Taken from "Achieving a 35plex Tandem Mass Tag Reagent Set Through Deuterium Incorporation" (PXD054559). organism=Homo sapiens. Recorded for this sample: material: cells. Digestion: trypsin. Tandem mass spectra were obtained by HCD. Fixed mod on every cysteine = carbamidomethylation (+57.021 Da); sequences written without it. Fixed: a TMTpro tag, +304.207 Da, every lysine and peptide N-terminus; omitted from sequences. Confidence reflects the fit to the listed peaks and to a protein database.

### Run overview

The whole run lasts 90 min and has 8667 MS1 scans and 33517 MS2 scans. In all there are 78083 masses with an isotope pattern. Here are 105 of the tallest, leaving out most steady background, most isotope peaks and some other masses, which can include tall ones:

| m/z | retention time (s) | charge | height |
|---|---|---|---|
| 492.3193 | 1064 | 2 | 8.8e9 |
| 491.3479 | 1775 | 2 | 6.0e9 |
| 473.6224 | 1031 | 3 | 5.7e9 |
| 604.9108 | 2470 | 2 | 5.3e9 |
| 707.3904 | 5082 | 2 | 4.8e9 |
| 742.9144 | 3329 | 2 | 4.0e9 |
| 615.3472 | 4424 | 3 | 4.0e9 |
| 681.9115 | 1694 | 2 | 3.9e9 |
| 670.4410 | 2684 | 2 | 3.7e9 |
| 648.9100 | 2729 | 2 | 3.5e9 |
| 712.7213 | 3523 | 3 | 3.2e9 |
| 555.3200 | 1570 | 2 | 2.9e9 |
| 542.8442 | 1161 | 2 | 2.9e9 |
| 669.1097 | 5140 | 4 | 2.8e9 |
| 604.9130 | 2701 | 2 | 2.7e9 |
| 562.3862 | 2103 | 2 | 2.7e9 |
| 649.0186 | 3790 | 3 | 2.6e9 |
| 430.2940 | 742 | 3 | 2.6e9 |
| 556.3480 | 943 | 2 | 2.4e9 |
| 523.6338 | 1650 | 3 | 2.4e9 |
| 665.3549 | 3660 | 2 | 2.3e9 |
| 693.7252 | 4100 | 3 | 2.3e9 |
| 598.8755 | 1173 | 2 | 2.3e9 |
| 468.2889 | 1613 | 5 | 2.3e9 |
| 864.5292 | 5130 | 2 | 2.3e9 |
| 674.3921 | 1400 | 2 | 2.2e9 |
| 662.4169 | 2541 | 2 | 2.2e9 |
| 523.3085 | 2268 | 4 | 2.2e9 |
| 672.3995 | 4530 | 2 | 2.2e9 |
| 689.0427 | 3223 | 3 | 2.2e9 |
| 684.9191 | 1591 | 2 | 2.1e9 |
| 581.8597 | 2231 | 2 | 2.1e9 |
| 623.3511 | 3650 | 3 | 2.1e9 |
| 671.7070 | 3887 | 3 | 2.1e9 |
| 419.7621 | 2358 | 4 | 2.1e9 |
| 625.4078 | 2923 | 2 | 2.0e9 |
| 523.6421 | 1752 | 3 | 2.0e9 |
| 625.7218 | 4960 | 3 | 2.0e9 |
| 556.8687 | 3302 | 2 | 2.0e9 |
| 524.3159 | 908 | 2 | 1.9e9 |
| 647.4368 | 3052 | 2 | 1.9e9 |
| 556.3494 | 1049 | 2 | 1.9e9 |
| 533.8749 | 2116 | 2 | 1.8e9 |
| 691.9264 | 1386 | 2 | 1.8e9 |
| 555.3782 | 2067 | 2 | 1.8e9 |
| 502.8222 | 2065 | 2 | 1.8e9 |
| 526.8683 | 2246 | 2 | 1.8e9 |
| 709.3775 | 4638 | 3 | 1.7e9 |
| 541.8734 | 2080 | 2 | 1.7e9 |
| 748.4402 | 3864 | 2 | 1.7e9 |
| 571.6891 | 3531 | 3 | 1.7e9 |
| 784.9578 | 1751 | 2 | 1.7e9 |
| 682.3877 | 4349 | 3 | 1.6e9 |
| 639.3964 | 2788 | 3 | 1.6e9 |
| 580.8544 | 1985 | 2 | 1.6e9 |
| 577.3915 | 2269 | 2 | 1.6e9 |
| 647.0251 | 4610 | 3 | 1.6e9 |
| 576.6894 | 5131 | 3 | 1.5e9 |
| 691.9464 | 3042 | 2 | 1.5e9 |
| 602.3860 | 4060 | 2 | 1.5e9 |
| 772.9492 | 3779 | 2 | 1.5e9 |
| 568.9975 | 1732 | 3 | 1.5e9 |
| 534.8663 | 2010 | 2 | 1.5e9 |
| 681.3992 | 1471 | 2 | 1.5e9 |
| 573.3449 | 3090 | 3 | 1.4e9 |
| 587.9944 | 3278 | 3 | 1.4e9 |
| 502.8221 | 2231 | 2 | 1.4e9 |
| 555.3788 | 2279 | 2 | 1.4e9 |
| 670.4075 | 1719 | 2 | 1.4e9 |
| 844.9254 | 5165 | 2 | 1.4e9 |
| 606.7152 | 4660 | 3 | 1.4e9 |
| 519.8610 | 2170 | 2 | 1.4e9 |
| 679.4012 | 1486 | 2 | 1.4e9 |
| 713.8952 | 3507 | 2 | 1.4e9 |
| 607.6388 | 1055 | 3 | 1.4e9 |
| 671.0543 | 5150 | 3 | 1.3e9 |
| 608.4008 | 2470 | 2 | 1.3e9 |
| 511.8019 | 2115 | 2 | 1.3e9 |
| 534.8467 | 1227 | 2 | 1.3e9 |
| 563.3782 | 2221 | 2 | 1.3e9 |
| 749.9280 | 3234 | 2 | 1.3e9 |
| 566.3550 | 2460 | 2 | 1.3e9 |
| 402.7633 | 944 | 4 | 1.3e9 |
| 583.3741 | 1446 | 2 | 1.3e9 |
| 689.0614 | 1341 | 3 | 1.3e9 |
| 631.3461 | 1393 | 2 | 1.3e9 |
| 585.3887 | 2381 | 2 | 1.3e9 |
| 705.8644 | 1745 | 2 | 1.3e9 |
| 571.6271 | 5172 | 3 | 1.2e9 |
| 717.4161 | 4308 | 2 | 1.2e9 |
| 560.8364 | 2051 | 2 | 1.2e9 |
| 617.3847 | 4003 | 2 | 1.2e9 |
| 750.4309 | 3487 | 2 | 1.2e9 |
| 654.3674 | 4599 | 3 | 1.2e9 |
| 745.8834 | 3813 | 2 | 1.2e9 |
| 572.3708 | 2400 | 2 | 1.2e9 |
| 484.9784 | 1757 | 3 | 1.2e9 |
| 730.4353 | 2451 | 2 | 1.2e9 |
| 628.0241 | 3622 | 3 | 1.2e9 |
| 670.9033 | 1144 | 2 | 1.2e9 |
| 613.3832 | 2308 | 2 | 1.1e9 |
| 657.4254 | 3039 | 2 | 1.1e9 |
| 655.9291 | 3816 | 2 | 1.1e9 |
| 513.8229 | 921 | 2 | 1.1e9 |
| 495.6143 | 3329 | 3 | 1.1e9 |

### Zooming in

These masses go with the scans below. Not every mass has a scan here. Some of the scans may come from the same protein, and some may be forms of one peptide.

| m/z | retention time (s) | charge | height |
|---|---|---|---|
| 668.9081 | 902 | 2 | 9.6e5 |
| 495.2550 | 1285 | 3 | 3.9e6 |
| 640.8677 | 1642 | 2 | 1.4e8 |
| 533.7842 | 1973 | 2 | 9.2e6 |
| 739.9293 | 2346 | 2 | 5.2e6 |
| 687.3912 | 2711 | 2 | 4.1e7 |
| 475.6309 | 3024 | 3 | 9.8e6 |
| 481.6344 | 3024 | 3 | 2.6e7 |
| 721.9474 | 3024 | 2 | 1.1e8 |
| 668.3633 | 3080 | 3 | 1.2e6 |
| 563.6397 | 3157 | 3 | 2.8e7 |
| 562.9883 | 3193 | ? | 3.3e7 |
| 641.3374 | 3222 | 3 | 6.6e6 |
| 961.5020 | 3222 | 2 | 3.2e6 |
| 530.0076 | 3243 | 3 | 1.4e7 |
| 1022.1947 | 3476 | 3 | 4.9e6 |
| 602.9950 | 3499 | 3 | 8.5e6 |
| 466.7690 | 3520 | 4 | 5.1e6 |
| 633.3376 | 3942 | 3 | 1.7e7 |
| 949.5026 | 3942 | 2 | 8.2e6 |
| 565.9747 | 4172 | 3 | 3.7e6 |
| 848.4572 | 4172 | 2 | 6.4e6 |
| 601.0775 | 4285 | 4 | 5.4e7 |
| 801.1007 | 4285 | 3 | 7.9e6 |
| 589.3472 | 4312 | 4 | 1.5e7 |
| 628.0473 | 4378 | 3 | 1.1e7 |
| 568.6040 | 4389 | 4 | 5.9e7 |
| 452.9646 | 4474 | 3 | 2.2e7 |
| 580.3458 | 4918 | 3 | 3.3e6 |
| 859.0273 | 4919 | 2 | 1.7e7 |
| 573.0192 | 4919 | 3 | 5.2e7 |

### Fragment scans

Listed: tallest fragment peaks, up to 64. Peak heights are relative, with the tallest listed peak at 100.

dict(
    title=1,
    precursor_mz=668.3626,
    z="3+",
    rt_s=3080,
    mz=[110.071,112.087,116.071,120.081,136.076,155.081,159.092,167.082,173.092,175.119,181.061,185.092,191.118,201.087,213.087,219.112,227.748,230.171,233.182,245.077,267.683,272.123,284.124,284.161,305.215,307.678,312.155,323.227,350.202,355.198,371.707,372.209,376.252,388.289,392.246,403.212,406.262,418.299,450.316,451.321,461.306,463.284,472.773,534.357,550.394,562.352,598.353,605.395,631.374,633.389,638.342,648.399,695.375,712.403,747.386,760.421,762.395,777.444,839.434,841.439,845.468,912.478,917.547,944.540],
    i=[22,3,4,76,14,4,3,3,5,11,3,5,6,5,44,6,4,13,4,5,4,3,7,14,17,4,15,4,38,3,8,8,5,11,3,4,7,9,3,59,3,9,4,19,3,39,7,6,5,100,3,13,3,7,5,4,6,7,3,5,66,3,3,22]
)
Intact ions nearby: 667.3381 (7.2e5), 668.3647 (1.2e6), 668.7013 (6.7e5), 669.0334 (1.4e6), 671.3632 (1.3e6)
Peptide candidates:
#1 TGVAPDVFAENM[Oxidation]K, 0.99
Labelled peaks: 120.081 (immonium F), 173.092 (AE-CO internal), 185.092 (PD-CO internal), 191.118 (FA-CO internal), 201.087 (AE internal), 213.087 (PD internal), 219.112 (FA internal), 284.124 (APD internal), 305.215 (cleaved tag), 312.155 (PDV internal), 406.262 (b1), 451.321 (y1), 463.284 (b2), 534.357 (a3), 562.352 (b3), 598.353 (y2), 605.395 (a4), 633.389 (b4), 648.399 (y3-CH4SO), 695.375 (y3-NH3), 712.403 (y3), 762.395 (y11-NH3^2+), 777.444 (y4-CH4SO), 841.439 (y4), 845.468 (b6), 912.478 (y5), 944.540 (b7)

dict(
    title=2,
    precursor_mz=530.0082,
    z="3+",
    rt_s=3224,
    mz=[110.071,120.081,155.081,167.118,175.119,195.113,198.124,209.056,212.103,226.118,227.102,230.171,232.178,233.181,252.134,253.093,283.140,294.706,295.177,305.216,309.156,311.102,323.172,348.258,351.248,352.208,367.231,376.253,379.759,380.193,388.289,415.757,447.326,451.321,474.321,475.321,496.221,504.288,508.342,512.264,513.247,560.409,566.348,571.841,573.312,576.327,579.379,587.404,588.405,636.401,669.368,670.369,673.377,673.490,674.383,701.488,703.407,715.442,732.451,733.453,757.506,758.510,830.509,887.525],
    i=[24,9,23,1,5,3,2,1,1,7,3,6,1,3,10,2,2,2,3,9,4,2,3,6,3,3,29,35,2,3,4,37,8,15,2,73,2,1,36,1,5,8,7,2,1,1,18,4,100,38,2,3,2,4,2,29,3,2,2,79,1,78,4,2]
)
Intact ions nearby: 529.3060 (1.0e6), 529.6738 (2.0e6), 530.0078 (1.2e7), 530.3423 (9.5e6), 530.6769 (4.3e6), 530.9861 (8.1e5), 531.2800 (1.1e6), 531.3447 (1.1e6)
Peptide candidates:
#1 AVLLGPPGAGK, 0.99
Labelled peaks: 155.081 (GP internal), 167.118 (PP-CO internal), 195.113 (PP internal), 226.118 (PGA internal), 252.134 (GPP internal), 283.140 (PGAG internal), 305.216 (cleaved tag), 309.156 (GPPG internal), 323.172 (PPGA internal), 348.258 (a1), 367.231 (y5^2+), 376.253 (b1), 380.193 (PPGAG internal), 415.757 (y6^2+), 447.326 (a2), 451.321 (y1), 475.321 (b2), 508.342 (y2), 560.409 (a3), 579.379 (y3), 588.405 (b3), 636.401 (y4), 673.490 (a4), 701.488 (b4), 733.453 (y5), 758.510 (b5), 830.509 (y6), 887.525 (y7)

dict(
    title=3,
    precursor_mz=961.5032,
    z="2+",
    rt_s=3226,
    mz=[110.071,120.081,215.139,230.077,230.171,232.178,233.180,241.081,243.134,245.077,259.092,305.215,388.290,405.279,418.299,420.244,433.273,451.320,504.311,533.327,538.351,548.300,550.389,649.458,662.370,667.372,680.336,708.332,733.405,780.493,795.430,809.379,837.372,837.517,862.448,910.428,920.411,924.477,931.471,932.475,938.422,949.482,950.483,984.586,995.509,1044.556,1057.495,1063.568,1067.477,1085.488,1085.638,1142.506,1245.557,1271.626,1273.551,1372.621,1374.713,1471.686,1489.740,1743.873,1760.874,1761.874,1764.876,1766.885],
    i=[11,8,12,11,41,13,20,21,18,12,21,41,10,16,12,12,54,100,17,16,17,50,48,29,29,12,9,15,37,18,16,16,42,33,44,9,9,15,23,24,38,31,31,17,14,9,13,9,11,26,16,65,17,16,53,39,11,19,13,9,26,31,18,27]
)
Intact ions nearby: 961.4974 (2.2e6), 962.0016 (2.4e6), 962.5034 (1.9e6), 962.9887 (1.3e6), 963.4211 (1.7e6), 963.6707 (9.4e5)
Peptide candidates:
#1 QDCETFGMVVK, 0.99
Labelled peaks: 120.081 (immonium F), 305.215 (cleaved tag), 405.279 (a1), 433.273 (b1), 451.320 (y1), 548.300 (b2), 550.389 (y2), 649.458 (y3), 680.336 (a3), 708.332 (b3), 780.493 (y4), 809.379 (a4), 837.372 (b4), 837.517 (y5), 910.428 (a5), 920.411 (b5-H2O), 938.422 (b5), 984.586 (y6), 1057.495 (a6), 1067.477 (b6-H2O), 1085.488 (b6), 1085.638 (y7), 1142.506 (b7), 1245.557 (a8), 1273.551 (b8), 1372.621 (b9), 1374.713 (y9), 1471.686 (b10), 1489.740 (y10)

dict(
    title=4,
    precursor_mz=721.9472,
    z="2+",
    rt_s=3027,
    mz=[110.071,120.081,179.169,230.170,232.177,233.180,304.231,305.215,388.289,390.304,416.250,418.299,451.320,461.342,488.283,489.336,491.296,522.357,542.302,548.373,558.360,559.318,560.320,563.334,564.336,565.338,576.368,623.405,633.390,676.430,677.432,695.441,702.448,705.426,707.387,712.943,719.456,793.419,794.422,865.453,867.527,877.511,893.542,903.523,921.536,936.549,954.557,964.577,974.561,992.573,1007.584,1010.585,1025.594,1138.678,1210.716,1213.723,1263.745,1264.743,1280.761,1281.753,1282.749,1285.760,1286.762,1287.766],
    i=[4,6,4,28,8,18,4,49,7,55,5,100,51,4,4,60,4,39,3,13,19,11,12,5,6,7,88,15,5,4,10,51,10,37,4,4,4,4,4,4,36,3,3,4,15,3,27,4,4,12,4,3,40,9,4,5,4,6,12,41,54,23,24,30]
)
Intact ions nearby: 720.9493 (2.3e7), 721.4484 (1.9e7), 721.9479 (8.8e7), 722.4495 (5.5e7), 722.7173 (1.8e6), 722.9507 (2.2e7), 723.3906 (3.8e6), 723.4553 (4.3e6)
Peptide candidates:
#1 IASFPTAK, 0.99
Labelled peaks: 120.081 (immonium F), 305.215 (cleaved tag), 390.304 (a1), 418.299 (b1), 451.320 (y1), 461.342 (a2), 489.336 (b2), 522.357 (y2), 548.373 (a3), 558.360 (b3-H2O), 576.368 (b3), 623.405 (y3), 702.448 (y4-H2O), 705.426 (b4-H2O), 712.943 (parent-H2O^2+), 867.527 (y5), 893.542 (a6), 903.523 (b6-H2O), 921.536 (b6), 936.549 (y6-H2O), 954.557 (y6), 964.577 (a7), 974.561 (b7-H2O), 992.573 (b7), 1007.584 (y7-H2O), 1025.594 (y7)

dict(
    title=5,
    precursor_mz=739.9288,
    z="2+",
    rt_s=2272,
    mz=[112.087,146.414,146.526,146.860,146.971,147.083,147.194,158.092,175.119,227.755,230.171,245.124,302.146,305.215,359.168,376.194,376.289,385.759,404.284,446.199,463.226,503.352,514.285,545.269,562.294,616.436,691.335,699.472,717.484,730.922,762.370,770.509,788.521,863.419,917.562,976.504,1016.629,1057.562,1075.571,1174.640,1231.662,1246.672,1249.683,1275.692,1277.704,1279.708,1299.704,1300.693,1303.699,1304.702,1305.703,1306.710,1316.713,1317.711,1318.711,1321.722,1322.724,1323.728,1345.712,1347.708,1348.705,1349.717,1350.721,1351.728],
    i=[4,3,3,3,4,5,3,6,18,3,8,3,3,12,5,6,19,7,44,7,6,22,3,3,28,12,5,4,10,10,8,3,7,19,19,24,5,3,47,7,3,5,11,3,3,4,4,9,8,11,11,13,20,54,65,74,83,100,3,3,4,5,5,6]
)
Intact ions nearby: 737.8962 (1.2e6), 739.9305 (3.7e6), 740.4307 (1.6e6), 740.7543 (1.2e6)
Peptide candidates:
#1 VVLTAEVSGGSR, 0.99
Labelled peaks: 112.087 (immonium R-NH3), 158.092 (y1-NH3), 175.119 (y1), 245.124 (y2-NH3), 302.146 (y3-NH3), 305.215 (cleaved tag), 359.168 (y4-NH3), 376.194 (y4), 376.289 (a1), 404.284 (b1), 446.199 (y5-NH3), 463.226 (y5), 503.352 (b2), 545.269 (y6-NH3), 562.294 (y6), 616.436 (b3), 691.335 (y7), 699.472 (b4-H2O), 717.484 (b4), 730.922 (parent-H2O^2+), 762.370 (y8), 770.509 (b5-H2O), 788.521 (b5), 863.419 (y9), 917.562 (b6), 976.504 (y10), 1016.629 (b7), 1057.562 (y11-H2O), 1075.571 (y11)

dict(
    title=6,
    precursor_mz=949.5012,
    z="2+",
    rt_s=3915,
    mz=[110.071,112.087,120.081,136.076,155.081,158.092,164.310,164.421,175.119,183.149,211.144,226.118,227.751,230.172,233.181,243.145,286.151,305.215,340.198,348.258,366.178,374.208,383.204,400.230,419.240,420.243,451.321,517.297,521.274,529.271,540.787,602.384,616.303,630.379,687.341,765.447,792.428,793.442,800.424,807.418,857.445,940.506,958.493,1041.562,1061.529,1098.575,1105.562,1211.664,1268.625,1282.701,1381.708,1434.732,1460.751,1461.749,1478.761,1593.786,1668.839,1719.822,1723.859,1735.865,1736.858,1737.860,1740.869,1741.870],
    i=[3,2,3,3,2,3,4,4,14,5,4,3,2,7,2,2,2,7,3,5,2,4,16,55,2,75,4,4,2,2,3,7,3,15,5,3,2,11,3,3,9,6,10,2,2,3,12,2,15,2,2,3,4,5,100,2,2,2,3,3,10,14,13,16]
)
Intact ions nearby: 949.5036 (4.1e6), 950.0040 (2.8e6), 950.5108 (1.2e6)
Peptide candidates:
#1 DPIYFTGLASEPGAR, 0.99
Labelled peaks: 112.087 (immonium R-NH3), 120.081 (immonium F), 136.076 (immonium Y), 155.081 (PG internal), 158.092 (y1-NH3), 175.119 (y1), 183.149 (PI-CO internal), 211.144 (PI internal), 226.118 (PGA internal), 286.151 (y3-NH3), 305.215 (cleaved tag), 374.208 (PIY internal), 383.204 (y4-NH3), 400.230 (y4), 420.243 (b1), 517.297 (b2), 521.274 (PIYF internal), 529.271 (y5), 602.384 (a3), 616.303 (y6), 630.379 (b3), 687.341 (y7), 765.447 (a4), 793.442 (b4), 800.424 (y8), 857.445 (y9), 940.506 (b5), 958.493 (y10), 1041.562 (b6), 1098.575 (b7), 1105.562 (y11), 1211.664 (b8), 1268.625 (y12), 1282.701 (b9), 1381.708 (y13), 1460.751 (y14-H2O), 1461.749 (y14-NH3), 1478.761 (y14)

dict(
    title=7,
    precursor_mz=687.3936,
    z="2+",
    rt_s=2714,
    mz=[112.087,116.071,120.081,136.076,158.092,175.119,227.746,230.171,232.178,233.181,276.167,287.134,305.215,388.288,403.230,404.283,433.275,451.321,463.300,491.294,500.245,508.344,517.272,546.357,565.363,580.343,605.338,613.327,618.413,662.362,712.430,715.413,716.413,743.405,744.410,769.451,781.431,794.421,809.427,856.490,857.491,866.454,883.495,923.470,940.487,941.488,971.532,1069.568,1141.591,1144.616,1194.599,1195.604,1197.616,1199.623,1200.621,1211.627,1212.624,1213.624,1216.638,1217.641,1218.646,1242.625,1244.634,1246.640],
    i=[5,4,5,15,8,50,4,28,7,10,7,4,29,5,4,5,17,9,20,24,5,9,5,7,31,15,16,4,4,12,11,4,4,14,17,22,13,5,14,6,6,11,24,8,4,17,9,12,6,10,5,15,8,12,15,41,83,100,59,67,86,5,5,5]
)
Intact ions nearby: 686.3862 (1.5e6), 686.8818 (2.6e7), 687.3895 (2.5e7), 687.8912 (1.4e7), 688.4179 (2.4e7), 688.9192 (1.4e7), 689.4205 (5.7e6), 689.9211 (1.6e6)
Peptide candidates:
#1 WNGFGGK, 0.99
Labelled peaks: 120.081 (immonium F), 305.215 (cleaved tag), 451.321 (y1), 463.300 (a1), 491.294 (b1), 508.344 (y2), 565.363 (y3), 605.338 (b2), 662.362 (b3), 712.430 (y4), 769.451 (y5), 781.431 (a4), 809.427 (b4), 866.454 (b5), 883.495 (y6), 923.470 (b6)
Looks chimeric with: QFYINVER [z=2] - 175.119 (y1), 403.230 (y3), 517.272 (y4), 580.343 (b2), 743.405 (b3), 856.490 (b4), 940.487 (y7)

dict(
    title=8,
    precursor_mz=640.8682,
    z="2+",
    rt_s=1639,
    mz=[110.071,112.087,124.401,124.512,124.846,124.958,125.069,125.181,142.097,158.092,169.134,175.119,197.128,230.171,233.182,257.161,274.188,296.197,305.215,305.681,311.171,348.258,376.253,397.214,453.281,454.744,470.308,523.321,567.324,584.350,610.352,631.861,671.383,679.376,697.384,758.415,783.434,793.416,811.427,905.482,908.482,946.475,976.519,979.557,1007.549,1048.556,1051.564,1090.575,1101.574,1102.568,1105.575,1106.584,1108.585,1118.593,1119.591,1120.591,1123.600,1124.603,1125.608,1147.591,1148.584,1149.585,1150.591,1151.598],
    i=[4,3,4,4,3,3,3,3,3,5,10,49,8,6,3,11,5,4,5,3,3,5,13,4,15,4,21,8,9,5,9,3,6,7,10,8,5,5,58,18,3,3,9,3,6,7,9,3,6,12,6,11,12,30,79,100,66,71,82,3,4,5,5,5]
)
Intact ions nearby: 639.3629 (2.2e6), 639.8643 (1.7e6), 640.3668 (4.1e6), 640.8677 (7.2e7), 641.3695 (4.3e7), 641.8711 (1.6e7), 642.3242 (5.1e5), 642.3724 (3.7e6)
Peptide candidates:
#1 AFSSNPVVR, 0.99
Labelled peaks: 112.087 (immonium R-NH3), 158.092 (y1-NH3), 175.119 (y1), 257.161 (y2-NH3), 274.188 (y2), 296.197 (PVV internal), 305.215 (cleaved tag), 311.171 (NPV internal), 348.258 (a1), 376.253 (b1), 453.281 (y4-NH3), 470.308 (y4), 523.321 (b2), 567.324 (y5-NH3), 584.350 (y5), 610.352 (b3), 631.861 (parent-H2O^2+), 671.383 (y6), 679.376 (b4-H2O), 697.384 (b4), 758.415 (y7), 783.434 (a5), 793.416 (b5-H2O), 811.427 (b5), 905.482 (y8), 908.482 (b6), 979.557 (a7), 1007.549 (b7)

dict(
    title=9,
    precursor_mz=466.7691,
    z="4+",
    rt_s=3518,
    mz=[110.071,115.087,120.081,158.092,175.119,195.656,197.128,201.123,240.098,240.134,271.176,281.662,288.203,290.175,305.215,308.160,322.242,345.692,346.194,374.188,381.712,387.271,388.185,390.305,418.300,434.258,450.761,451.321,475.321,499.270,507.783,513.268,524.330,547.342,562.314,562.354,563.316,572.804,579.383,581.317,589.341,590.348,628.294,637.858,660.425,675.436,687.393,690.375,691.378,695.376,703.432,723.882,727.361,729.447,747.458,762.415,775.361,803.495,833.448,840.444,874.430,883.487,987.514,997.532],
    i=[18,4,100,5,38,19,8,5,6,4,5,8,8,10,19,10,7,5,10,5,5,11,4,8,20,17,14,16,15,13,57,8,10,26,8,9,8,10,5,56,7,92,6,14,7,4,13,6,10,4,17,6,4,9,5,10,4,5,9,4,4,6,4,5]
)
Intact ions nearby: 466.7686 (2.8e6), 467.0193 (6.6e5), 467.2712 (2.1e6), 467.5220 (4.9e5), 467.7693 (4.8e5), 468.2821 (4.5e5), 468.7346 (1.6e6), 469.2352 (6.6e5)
Peptide candidates:
#1 IGDLFNGRYHVIR, 0.99
Labelled peaks: 110.071 (immonium H), 120.081 (immonium F), 158.092 (y1-NH3), 175.119 (y1), 271.176 (y2-NH3), 288.203 (y2), 305.215 (cleaved tag), 387.271 (y3), 390.305 (a1), 418.300 (b1), 450.761 (y7^2+), 475.321 (b2), 499.270 (y8-NH3^2+), 507.783 (y8^2+), 524.330 (y4), 562.354 (a3), 572.804 (y9-NH3^2+), 581.317 (y9^2+), 589.341 (b8^2+), 590.348 (b3), 637.858 (y10^2+), 675.436 (a4), 687.393 (y5), 695.376 (y11^2+), 703.432 (b4), 723.882 (y12^2+), 883.487 (y7-NH3), 997.532 (y8-NH3)

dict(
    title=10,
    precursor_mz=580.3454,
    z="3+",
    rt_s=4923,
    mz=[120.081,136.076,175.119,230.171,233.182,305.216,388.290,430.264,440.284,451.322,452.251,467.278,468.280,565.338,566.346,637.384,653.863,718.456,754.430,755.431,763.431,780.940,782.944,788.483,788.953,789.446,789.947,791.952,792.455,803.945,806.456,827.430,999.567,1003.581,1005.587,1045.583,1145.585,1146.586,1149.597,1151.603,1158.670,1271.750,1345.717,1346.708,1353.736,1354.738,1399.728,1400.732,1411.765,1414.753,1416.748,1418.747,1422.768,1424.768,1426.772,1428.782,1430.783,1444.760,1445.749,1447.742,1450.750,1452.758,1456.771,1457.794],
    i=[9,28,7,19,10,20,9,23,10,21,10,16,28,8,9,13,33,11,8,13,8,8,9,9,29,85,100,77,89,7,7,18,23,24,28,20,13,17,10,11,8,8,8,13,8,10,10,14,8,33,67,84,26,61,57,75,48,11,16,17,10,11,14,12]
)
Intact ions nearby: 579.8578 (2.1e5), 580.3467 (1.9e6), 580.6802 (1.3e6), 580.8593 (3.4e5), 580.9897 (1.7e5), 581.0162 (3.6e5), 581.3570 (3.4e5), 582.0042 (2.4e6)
Peptide candidates: not identified

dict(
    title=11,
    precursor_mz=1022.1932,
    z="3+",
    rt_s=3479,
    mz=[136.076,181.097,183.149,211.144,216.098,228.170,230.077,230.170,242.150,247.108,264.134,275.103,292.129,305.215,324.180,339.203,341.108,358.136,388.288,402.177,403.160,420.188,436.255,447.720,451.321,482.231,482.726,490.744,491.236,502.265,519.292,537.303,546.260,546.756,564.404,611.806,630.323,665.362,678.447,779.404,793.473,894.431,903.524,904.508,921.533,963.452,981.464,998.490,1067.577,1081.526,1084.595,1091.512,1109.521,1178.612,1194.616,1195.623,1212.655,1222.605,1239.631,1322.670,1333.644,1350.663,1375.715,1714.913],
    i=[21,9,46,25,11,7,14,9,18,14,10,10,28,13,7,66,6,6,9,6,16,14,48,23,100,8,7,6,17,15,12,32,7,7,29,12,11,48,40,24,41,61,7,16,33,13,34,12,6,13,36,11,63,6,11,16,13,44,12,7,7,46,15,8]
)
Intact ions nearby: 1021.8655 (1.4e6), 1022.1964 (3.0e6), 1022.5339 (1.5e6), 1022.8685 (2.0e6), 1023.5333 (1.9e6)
Peptide candidates:
#1 MTQNDSQLQPIQYQYQDNIK isolated at M+1, 0.60
#2 MTQNDSQLQPIQ[Deamidated]YQYQDNIK, 0.35
Deamidation and a 13C precursor both add about 1 Da.
Labelled peaks (top candidate): 136.076 (immonium Y), 183.149 (PI-CO internal), 211.144 (PI internal), 216.098 (SQ internal), 230.077 (ND internal), 242.150 (QL internal), 264.134 (QY-CO internal), 292.129 (QY internal), 305.215 (cleaved tag), 339.203 (LQP internal), 358.136 (QND internal), 420.188 (QYQ internal), 436.255 (b1), 451.321 (y1), 502.265 (PIQY internal), 519.292 (b2-H2O), 537.303 (b2), 564.404 (y2), 630.323 (PIQYQ internal), 665.362 (b3), 678.447 (y3), 779.404 (b4), 793.473 (y4), 894.431 (b5), 903.524 (y5-H2O), 904.508 (y5-NH3), 921.533 (y5), 963.452 (b6-H2O), 981.464 (b6), 1067.577 (y6-NH3), 1081.526 (a7), 1084.595 (y6), 1091.512 (b7-H2O), 1109.521 (b7), 1194.616 (a8), 1195.623 (y7-NH3), 1212.655 (y7), 1222.605 (b8), 1322.670 (a9), 1333.644 (b9-NH3), 1350.663 (b9), 1375.715 (y8)

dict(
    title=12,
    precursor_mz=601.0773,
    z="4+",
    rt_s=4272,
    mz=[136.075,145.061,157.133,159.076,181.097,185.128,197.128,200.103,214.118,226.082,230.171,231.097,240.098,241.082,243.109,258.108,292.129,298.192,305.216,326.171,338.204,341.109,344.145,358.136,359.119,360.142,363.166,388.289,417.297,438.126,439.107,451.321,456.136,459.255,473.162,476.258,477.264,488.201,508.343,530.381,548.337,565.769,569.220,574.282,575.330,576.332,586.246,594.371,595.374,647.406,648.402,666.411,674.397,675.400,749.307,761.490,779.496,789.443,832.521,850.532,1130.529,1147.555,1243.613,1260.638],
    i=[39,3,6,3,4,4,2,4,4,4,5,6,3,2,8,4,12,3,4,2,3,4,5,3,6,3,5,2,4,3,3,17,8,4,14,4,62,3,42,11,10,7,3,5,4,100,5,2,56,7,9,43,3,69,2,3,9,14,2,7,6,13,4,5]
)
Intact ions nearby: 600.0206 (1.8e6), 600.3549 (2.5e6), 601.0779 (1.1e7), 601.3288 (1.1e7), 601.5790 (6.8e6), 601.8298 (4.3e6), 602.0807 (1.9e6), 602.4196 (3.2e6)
Peptide candidates:
#1 GDVVNQDDLYQALASGK, 0.99
Labelled peaks: 136.075 (immonium Y), 145.061 (SG internal), 157.133 (AL-CO internal), 159.076 (AS internal), 185.128 (AL internal), 200.103 (QA internal), 214.118 (VN internal), 243.109 (NQ internal), 292.129 (YQ internal), 298.192 (y3^2+), 305.216 (cleaved tag), 344.145 (DDL internal), 358.136 (NQD internal), 359.119 (QDD internal), 363.166 (YQA internal), 451.321 (y1), 459.255 (b2-H2O), 473.162 (NQDD internal), 477.264 (b2), 508.343 (y2), 548.337 (a3), 576.332 (b3), 595.374 (y3), 647.406 (a4), 648.402 (y4-H2O), 666.411 (y4), 675.400 (b4), 761.490 (y5-H2O), 779.496 (y5), 789.443 (b5), 832.521 (y6-H2O), 850.532 (y6), 1130.529 (b8-NH3), 1147.555 (b8), 1243.613 (b9-NH3), 1260.638 (b9)

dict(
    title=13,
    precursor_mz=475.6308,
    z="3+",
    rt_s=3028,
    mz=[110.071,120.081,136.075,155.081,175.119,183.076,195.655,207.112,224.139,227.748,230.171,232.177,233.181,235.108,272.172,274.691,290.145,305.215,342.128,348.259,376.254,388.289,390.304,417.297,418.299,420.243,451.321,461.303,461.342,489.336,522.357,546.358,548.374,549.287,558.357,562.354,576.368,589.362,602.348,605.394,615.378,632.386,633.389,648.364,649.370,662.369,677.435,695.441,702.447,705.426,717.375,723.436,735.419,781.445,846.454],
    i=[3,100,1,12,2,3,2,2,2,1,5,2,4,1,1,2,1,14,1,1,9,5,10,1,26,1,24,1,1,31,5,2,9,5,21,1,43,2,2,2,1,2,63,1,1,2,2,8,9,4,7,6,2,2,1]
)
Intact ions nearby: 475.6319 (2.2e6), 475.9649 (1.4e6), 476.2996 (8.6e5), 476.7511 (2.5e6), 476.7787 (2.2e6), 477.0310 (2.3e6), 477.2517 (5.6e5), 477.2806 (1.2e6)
Relative to scan 4, this peptide measures about 18.01 Da lighter. Shared peaks include that scan's b1, b2, b3, y1 and y2. Shifted by that mass: scan 4's y3 to 605.394.
Peptide candidates:
#1 IASFPT[Dehydrated]AK, 0.90
Labelled peaks: 120.081 (immonium F), 155.081 (T[Dehydrated]A internal), 207.112 (SF-CO internal), 235.108 (SF internal), 305.215 (cleaved tag), 390.304 (a1), 418.299 (b1), 451.321 (y1), 461.342 (a2), 489.336 (b2), 522.357 (y2), 548.374 (a3), 558.357 (b3-H2O), 576.368 (b3), 605.394 (y3), 695.441 (a4), 702.447 (y4), 705.426 (b4-H2O), 723.436 (b4)

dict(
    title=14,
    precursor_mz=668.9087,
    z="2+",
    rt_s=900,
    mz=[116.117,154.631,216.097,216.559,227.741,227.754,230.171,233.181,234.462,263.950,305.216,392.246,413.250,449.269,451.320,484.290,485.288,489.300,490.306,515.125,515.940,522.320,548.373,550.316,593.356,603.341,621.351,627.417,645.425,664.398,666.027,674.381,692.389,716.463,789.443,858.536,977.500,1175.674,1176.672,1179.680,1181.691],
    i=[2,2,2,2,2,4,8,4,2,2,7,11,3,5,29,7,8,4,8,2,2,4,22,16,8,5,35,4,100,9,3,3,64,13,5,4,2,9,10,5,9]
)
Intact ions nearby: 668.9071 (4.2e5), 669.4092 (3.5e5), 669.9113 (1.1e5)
Peptide candidates:
#1 SGTAAPPK, 0.99
Labelled peaks: 305.216 (cleaved tag), 392.246 (b1), 449.269 (b2), 451.320 (y1), 522.320 (a3), 548.373 (y2), 550.316 (b3), 593.356 (a4), 603.341 (b4-H2O), 621.351 (b4), 627.417 (y3-H2O), 645.425 (y3), 664.398 (a5), 674.381 (b5-H2O), 692.389 (b5), 716.463 (y4), 789.443 (b6)

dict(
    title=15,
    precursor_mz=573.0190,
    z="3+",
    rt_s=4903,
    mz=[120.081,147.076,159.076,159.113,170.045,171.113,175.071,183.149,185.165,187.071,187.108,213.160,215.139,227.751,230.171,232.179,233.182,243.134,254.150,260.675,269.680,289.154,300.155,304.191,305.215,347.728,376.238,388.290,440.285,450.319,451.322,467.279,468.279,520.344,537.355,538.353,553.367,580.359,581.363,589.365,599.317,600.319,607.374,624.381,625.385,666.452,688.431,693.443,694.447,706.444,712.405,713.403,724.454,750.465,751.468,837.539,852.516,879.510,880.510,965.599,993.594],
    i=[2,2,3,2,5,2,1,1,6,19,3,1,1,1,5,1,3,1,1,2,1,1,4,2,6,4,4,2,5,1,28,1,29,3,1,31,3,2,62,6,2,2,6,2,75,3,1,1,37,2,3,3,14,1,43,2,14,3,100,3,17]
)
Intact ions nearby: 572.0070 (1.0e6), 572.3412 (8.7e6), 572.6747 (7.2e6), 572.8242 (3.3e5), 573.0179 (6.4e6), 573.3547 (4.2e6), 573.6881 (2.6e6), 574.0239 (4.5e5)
Peptide candidates:
#1 YLIGELVSSK, 0.99
Labelled peaks: 147.076 (SS-CO internal), 159.076 (GE-CO internal), 159.113 (VS-CO internal), 171.113 (IG internal), 175.071 (SS internal), 185.165 (LV-CO internal), 187.071 (GE internal), 187.108 (VS internal), 213.160 (LV internal), 215.139 (EL-CO internal), 243.134 (EL internal), 260.675 (y2-H2O^2+), 269.680 (y2^2+), 300.155 (IGE internal), 304.191 (y3-H2O^2+), 305.215 (cleaved tag), 440.285 (a1), 451.322 (y1), 468.279 (b1), 520.344 (y2-H2O), 538.353 (y2), 553.367 (a2), 581.363 (b2), 607.374 (y3-H2O), 625.385 (y3), 666.452 (a3), 694.447 (b3), 706.444 (y4-H2O), 724.454 (y4), 751.468 (b4), 837.539 (y5), 852.516 (a5), 880.510 (b5), 965.599 (a6), 993.594 (b6)

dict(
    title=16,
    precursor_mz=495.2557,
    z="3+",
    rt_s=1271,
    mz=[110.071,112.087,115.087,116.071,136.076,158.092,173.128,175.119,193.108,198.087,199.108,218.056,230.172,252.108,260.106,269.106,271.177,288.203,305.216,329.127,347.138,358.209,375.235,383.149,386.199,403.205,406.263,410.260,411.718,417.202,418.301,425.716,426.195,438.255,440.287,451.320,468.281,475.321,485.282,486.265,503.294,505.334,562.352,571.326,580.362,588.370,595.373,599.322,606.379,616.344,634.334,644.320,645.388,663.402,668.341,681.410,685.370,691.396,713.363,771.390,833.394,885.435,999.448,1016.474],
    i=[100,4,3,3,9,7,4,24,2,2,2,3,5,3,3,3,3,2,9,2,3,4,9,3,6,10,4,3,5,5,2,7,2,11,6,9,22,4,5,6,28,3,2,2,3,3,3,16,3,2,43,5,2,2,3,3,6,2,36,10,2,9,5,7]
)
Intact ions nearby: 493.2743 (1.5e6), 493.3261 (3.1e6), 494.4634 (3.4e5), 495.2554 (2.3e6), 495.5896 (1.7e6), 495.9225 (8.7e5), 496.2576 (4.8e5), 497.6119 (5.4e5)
Peptide candidates:
#1 YMNHMQSLR, 0.99
Labelled peaks: 110.071 (immonium H), 112.087 (immonium R-NH3), 136.076 (immonium Y), 158.092 (y1-NH3), 175.119 (y1), 252.108 (NH internal), 260.106 (MQ internal), 269.106 (HM internal), 271.177 (y2-NH3), 288.203 (y2), 305.216 (cleaved tag), 329.127 (MQS-H2O internal), 347.138 (MQS internal), 358.209 (y3-NH3), 375.235 (y3), 383.149 (MNH internal), 386.199 (y6^2+), 417.202 (b4-NH3^2+), 425.716 (b4^2+), 440.287 (a1), 468.281 (b1), 485.282 (y4-H2O), 486.265 (y4-NH3), 503.294 (y4), 571.326 (a2), 599.322 (b2), 634.334 (y5), 685.370 (a3), 713.363 (b3), 771.390 (y6), 833.394 (b4-NH3), 885.435 (y7), 999.448 (y8-NH3), 1016.474 (y8)

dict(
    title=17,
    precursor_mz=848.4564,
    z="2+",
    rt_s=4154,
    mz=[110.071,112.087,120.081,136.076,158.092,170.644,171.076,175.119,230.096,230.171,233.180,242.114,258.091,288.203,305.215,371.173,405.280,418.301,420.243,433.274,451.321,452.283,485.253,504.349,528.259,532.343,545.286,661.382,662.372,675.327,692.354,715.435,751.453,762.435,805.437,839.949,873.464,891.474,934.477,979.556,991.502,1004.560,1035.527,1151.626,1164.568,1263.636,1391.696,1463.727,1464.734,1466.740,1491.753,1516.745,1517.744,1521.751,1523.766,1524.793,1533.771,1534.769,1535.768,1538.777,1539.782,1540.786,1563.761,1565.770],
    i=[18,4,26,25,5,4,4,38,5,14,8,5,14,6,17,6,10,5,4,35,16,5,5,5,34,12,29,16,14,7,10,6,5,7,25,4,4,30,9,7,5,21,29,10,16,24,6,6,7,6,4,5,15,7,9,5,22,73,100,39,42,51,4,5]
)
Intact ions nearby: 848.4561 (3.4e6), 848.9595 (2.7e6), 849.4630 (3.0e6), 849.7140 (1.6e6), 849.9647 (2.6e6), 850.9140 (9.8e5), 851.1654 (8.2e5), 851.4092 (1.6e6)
Peptide candidates:
#1 QVETELFPCLR, 0.99
Labelled peaks: 112.087 (immonium R-NH3), 120.081 (immonium F), 158.092 (y1-NH3), 175.119 (y1), 230.096 (PC-CO internal), 258.091 (PC internal), 288.203 (y2), 305.215 (cleaved tag), 371.173 (PCL internal), 405.280 (a1), 433.274 (b1), 504.349 (a2), 528.259 (y4-NH3), 532.343 (b2), 545.286 (y4), 661.382 (b3), 675.327 (y5-NH3), 692.354 (y5), 762.435 (b4), 805.437 (y6), 839.949 (parent-NH3^2+), 873.464 (b5-H2O), 891.474 (b5), 934.477 (y7), 1004.560 (b6), 1035.527 (y8), 1151.626 (b7), 1164.568 (y9), 1263.636 (y10), 1391.696 (b9-NH3)

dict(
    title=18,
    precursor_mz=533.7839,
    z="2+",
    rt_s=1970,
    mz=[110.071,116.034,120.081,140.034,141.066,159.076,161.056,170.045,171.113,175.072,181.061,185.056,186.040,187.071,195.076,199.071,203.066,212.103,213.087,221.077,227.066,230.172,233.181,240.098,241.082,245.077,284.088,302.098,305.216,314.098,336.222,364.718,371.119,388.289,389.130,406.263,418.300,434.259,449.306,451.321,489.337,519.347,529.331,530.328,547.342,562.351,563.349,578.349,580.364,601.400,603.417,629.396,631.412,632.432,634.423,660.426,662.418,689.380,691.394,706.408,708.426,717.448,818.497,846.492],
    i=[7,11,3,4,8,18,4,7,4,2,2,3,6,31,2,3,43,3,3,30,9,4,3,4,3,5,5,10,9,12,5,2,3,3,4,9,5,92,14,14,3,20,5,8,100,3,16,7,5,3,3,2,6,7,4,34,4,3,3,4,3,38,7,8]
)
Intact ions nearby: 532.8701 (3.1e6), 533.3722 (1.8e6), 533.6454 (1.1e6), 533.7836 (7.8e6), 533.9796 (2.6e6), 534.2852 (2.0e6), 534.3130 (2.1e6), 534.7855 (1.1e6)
Peptide candidates:
#1 EILGEDS, 0.90
Labelled peaks: 159.076 (GE-CO internal), 171.113 (LG internal), 187.071 (GE internal), 203.066 (y2-H2O), 221.077 (y2), 227.066 (ED-H2O internal), 245.077 (ED internal), 284.088 (GED-H2O internal), 302.098 (GED internal), 305.216 (cleaved tag), 389.130 (y4-H2O), 406.263 (a1), 434.259 (b1), 519.347 (a2), 529.331 (b2-H2O), 547.342 (b2), 632.432 (a3), 660.426 (b3), 717.448 (b4), 818.497 (a5), 846.492 (b5)

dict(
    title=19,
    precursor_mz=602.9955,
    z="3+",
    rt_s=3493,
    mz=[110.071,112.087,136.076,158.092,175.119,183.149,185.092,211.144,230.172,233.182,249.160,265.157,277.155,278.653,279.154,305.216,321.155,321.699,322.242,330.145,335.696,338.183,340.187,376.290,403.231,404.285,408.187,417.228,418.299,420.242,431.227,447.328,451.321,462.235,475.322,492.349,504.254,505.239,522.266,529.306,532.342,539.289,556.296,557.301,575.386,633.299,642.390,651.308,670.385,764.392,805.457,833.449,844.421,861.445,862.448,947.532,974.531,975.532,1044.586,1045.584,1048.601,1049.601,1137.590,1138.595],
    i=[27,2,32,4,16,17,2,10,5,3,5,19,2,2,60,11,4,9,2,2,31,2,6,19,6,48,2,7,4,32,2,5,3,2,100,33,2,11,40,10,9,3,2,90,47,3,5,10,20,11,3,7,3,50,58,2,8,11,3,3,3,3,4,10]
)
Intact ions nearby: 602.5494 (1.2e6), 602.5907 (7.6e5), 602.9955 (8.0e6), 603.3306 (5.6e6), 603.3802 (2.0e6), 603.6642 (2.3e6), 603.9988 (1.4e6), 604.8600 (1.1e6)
Peptide candidates:
#1 DHLYLPLEPSYR, 0.99
Labelled peaks: 110.071 (immonium H), 112.087 (immonium R-NH3), 136.076 (immonium Y), 158.092 (y1-NH3), 175.119 (y1), 183.149 (LP-CO internal), 185.092 (PS internal), 211.144 (LP internal), 249.160 (LY-CO internal), 277.155 (LY internal), 279.154 (b2^2+), 305.216 (cleaved tag), 321.155 (y2-NH3), 335.696 (b3^2+), 338.183 (y2), 340.187 (PLE internal), 408.187 (y3-NH3), 417.228 (b4^2+), 420.242 (b1), 431.227 (y7^2+), 504.254 (y4-H2O), 505.239 (y4-NH3), 522.266 (y4), 529.306 (a2), 539.289 (b2-H2O), 557.301 (b2), 633.299 (y5-H2O), 642.390 (a3), 651.308 (y5), 670.385 (b3), 764.392 (y6), 805.457 (a4), 833.449 (b4), 844.421 (y7-NH3), 861.445 (y7), 974.531 (y8), 1137.590 (y9)

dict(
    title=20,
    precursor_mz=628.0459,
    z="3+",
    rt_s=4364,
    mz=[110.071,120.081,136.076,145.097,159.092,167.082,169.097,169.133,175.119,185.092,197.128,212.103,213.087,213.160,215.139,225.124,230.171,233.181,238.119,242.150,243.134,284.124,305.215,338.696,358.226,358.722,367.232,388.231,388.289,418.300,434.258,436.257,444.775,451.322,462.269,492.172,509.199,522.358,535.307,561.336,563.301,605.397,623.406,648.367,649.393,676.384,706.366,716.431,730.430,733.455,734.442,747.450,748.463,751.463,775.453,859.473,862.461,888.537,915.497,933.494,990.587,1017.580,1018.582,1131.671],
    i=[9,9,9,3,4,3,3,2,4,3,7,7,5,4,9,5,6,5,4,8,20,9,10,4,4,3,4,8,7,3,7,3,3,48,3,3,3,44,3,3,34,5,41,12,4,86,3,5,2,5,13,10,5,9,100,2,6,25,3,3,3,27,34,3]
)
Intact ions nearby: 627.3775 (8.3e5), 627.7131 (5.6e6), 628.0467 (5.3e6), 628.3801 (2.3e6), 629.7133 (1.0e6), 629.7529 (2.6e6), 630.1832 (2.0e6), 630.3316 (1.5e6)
Peptide candidates:
#1 EELVLELQTAK isolated at M+1, 0.99
Labelled peaks: 213.160 (LV internal), 215.139 (EL-CO internal), 225.124 (EL-H2O internal), 242.150 (LQ internal), 243.134 (EL internal), 305.215 (cleaved tag), 367.232 (y4-H2O^2+), 434.258 (b1), 451.322 (y1), 522.358 (y2), 535.307 (a2), 563.301 (b2), 605.397 (y3-H2O), 623.406 (y3), 676.384 (b3), 733.455 (y4-H2O), 734.442 (y4-NH3), 751.463 (y4), 775.453 (b4), 888.537 (b5), 1017.580 (b6), 1018.582 (b6 isotope)

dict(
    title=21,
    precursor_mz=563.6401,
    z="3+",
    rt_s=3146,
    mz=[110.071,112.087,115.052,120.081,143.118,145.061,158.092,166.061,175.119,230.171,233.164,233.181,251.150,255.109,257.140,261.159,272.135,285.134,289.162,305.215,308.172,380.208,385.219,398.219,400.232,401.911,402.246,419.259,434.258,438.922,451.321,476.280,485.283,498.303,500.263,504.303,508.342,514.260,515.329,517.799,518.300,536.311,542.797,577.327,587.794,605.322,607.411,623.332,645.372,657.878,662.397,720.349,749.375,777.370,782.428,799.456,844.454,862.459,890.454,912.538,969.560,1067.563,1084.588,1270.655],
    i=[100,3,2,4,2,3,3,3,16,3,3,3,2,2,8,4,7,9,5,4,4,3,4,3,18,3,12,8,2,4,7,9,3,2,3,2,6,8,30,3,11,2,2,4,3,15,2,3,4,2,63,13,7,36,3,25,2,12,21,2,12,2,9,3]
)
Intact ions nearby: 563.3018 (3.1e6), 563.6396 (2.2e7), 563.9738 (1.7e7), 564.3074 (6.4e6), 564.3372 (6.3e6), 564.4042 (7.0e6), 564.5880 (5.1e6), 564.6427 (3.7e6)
Peptide candidates:
#1 NGEN[Deamidated]GIHFLLNR, 0.99
Labelled peaks: 110.071 (immonium H), 112.087 (immonium R-NH3), 120.081 (immonium F), 158.092 (y1-NH3), 175.119 (y1), 233.164 (FL-CO internal), 251.150 (IH internal), 257.140 (HF-CO internal), 261.159 (FL internal), 272.135 (y2-NH3), 285.134 (HF internal), 289.162 (y2), 305.215 (cleaved tag), 308.172 (GIH internal), 385.219 (y3-NH3), 398.219 (IHF internal), 400.232 (y6^2+), 402.246 (y3), 419.259 (b1), 476.280 (b2), 485.283 (y8^2+), 498.303 (y4-NH3), 514.260 (b7^2+), 515.329 (y4), 542.797 (y9^2+), 577.327 (a3), 587.794 (b8^2+), 605.322 (b3), 645.372 (y5-NH3), 662.397 (y5), 720.349 (b4), 749.375 (a5), 777.370 (b5), 782.428 (y6-NH3), 799.456 (y6), 862.459 (a6), 890.454 (b6), 912.538 (y7), 969.560 (y8), 1067.563 (y9-NH3), 1084.588 (y9), 1270.655 (y11)

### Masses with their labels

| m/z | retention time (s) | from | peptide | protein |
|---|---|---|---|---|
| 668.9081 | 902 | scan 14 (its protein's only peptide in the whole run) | SGTAAPPK | ANKRD50 (rests on one peptide) |
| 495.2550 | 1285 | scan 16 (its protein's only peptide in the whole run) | YMNHMQSLR | ARIH1 (rests on one peptide) |
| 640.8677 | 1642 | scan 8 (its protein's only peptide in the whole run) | AFSSNPVVR | NCBP3 (rests on one peptide) |
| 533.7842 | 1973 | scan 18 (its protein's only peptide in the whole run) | EILGEDS | MAP2K3 (rests on one peptide) |
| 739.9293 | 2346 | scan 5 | VVLTAEVSGGSR | SORT1 |
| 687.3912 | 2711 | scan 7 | WNGFGGK | NUDT1 |
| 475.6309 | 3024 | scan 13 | IASFPT[Dehydrated]AK | GRSF1 |
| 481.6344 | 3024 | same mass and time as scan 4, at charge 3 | IASFPTAK | GRSF1 |
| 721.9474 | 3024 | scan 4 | IASFPTAK | GRSF1 |
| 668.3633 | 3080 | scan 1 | TGVAPDVFAENM[Oxidation]K | HMGCS1 |
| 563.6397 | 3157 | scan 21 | NGEN[Deamidated]GIHFLLNR | GRSF1 |
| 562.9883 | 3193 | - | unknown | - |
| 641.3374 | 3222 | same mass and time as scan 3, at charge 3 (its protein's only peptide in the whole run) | QDCETFGMVVK | PPHLN1 (rests on one peptide) |
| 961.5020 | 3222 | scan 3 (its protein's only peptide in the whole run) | QDCETFGMVVK | PPHLN1 (rests on one peptide) |
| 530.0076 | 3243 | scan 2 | AVLLGPPGAGK | AK2 |
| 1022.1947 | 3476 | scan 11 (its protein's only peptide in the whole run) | MTQNDSQLQPIQYQYQDNIK isolated at M+1 (uncertain) | KIF4A (rests on one peptide) |
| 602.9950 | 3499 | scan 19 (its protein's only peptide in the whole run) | DHLYLPLEPSYR | NFATC3 (rests on one peptide) |
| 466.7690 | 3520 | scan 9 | IGDLFNGRYHVIR | SRPK2 (or a close relative) |
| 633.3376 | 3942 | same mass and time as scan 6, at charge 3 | DPIYFTGLASEPGAR | SORT1 |
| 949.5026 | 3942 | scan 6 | DPIYFTGLASEPGAR | SORT1 |
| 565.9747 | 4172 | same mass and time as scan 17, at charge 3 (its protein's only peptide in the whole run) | QVETELFPCLR | AKR7A2 (or a close relative) (rests on one peptide) |
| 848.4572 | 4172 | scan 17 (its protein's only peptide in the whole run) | QVETELFPCLR | AKR7A2 (or a close relative) (rests on one peptide) |
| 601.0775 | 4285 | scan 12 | GDVVNQDDLYQALASGK | GRHPR |
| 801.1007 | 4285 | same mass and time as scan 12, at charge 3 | GDVVNQDDLYQALASGK | GRHPR |
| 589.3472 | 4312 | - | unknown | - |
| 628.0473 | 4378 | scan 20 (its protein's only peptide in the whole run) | EELVLELQTAK isolated at M+1 | KIF4A (rests on one peptide) |
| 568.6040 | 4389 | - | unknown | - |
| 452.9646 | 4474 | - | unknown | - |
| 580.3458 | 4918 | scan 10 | unknown | - |
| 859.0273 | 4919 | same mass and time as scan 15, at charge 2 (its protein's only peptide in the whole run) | YLIGELVSSK | KIF4A (or a close relative) (rests on one peptide) |
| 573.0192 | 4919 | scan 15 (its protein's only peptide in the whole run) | YLIGELVSSK | KIF4A (or a close relative) (rests on one peptide) |

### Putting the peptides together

- Scans 4, 13 and 21: 2 peptides of G-rich sequence factor 1 (GRSF1, Q12849). These scans cover residues 177-188 and 341-348 of its 480 residues.
- Scans 5 and 6: 2 peptides of Sortilin (SORT1, Q99523). These scans cover residues 182-193 and 565-579 of its 831 residues.
- Scans 11, 15 and 20: 3 peptides of Chromosome-associated kinesin KIF4A (KIF4A, O95239). These scans cover residues 543-562, 576-586 and 869-878 of its 1232 residues. 1 of the peptides could also come from a close relative.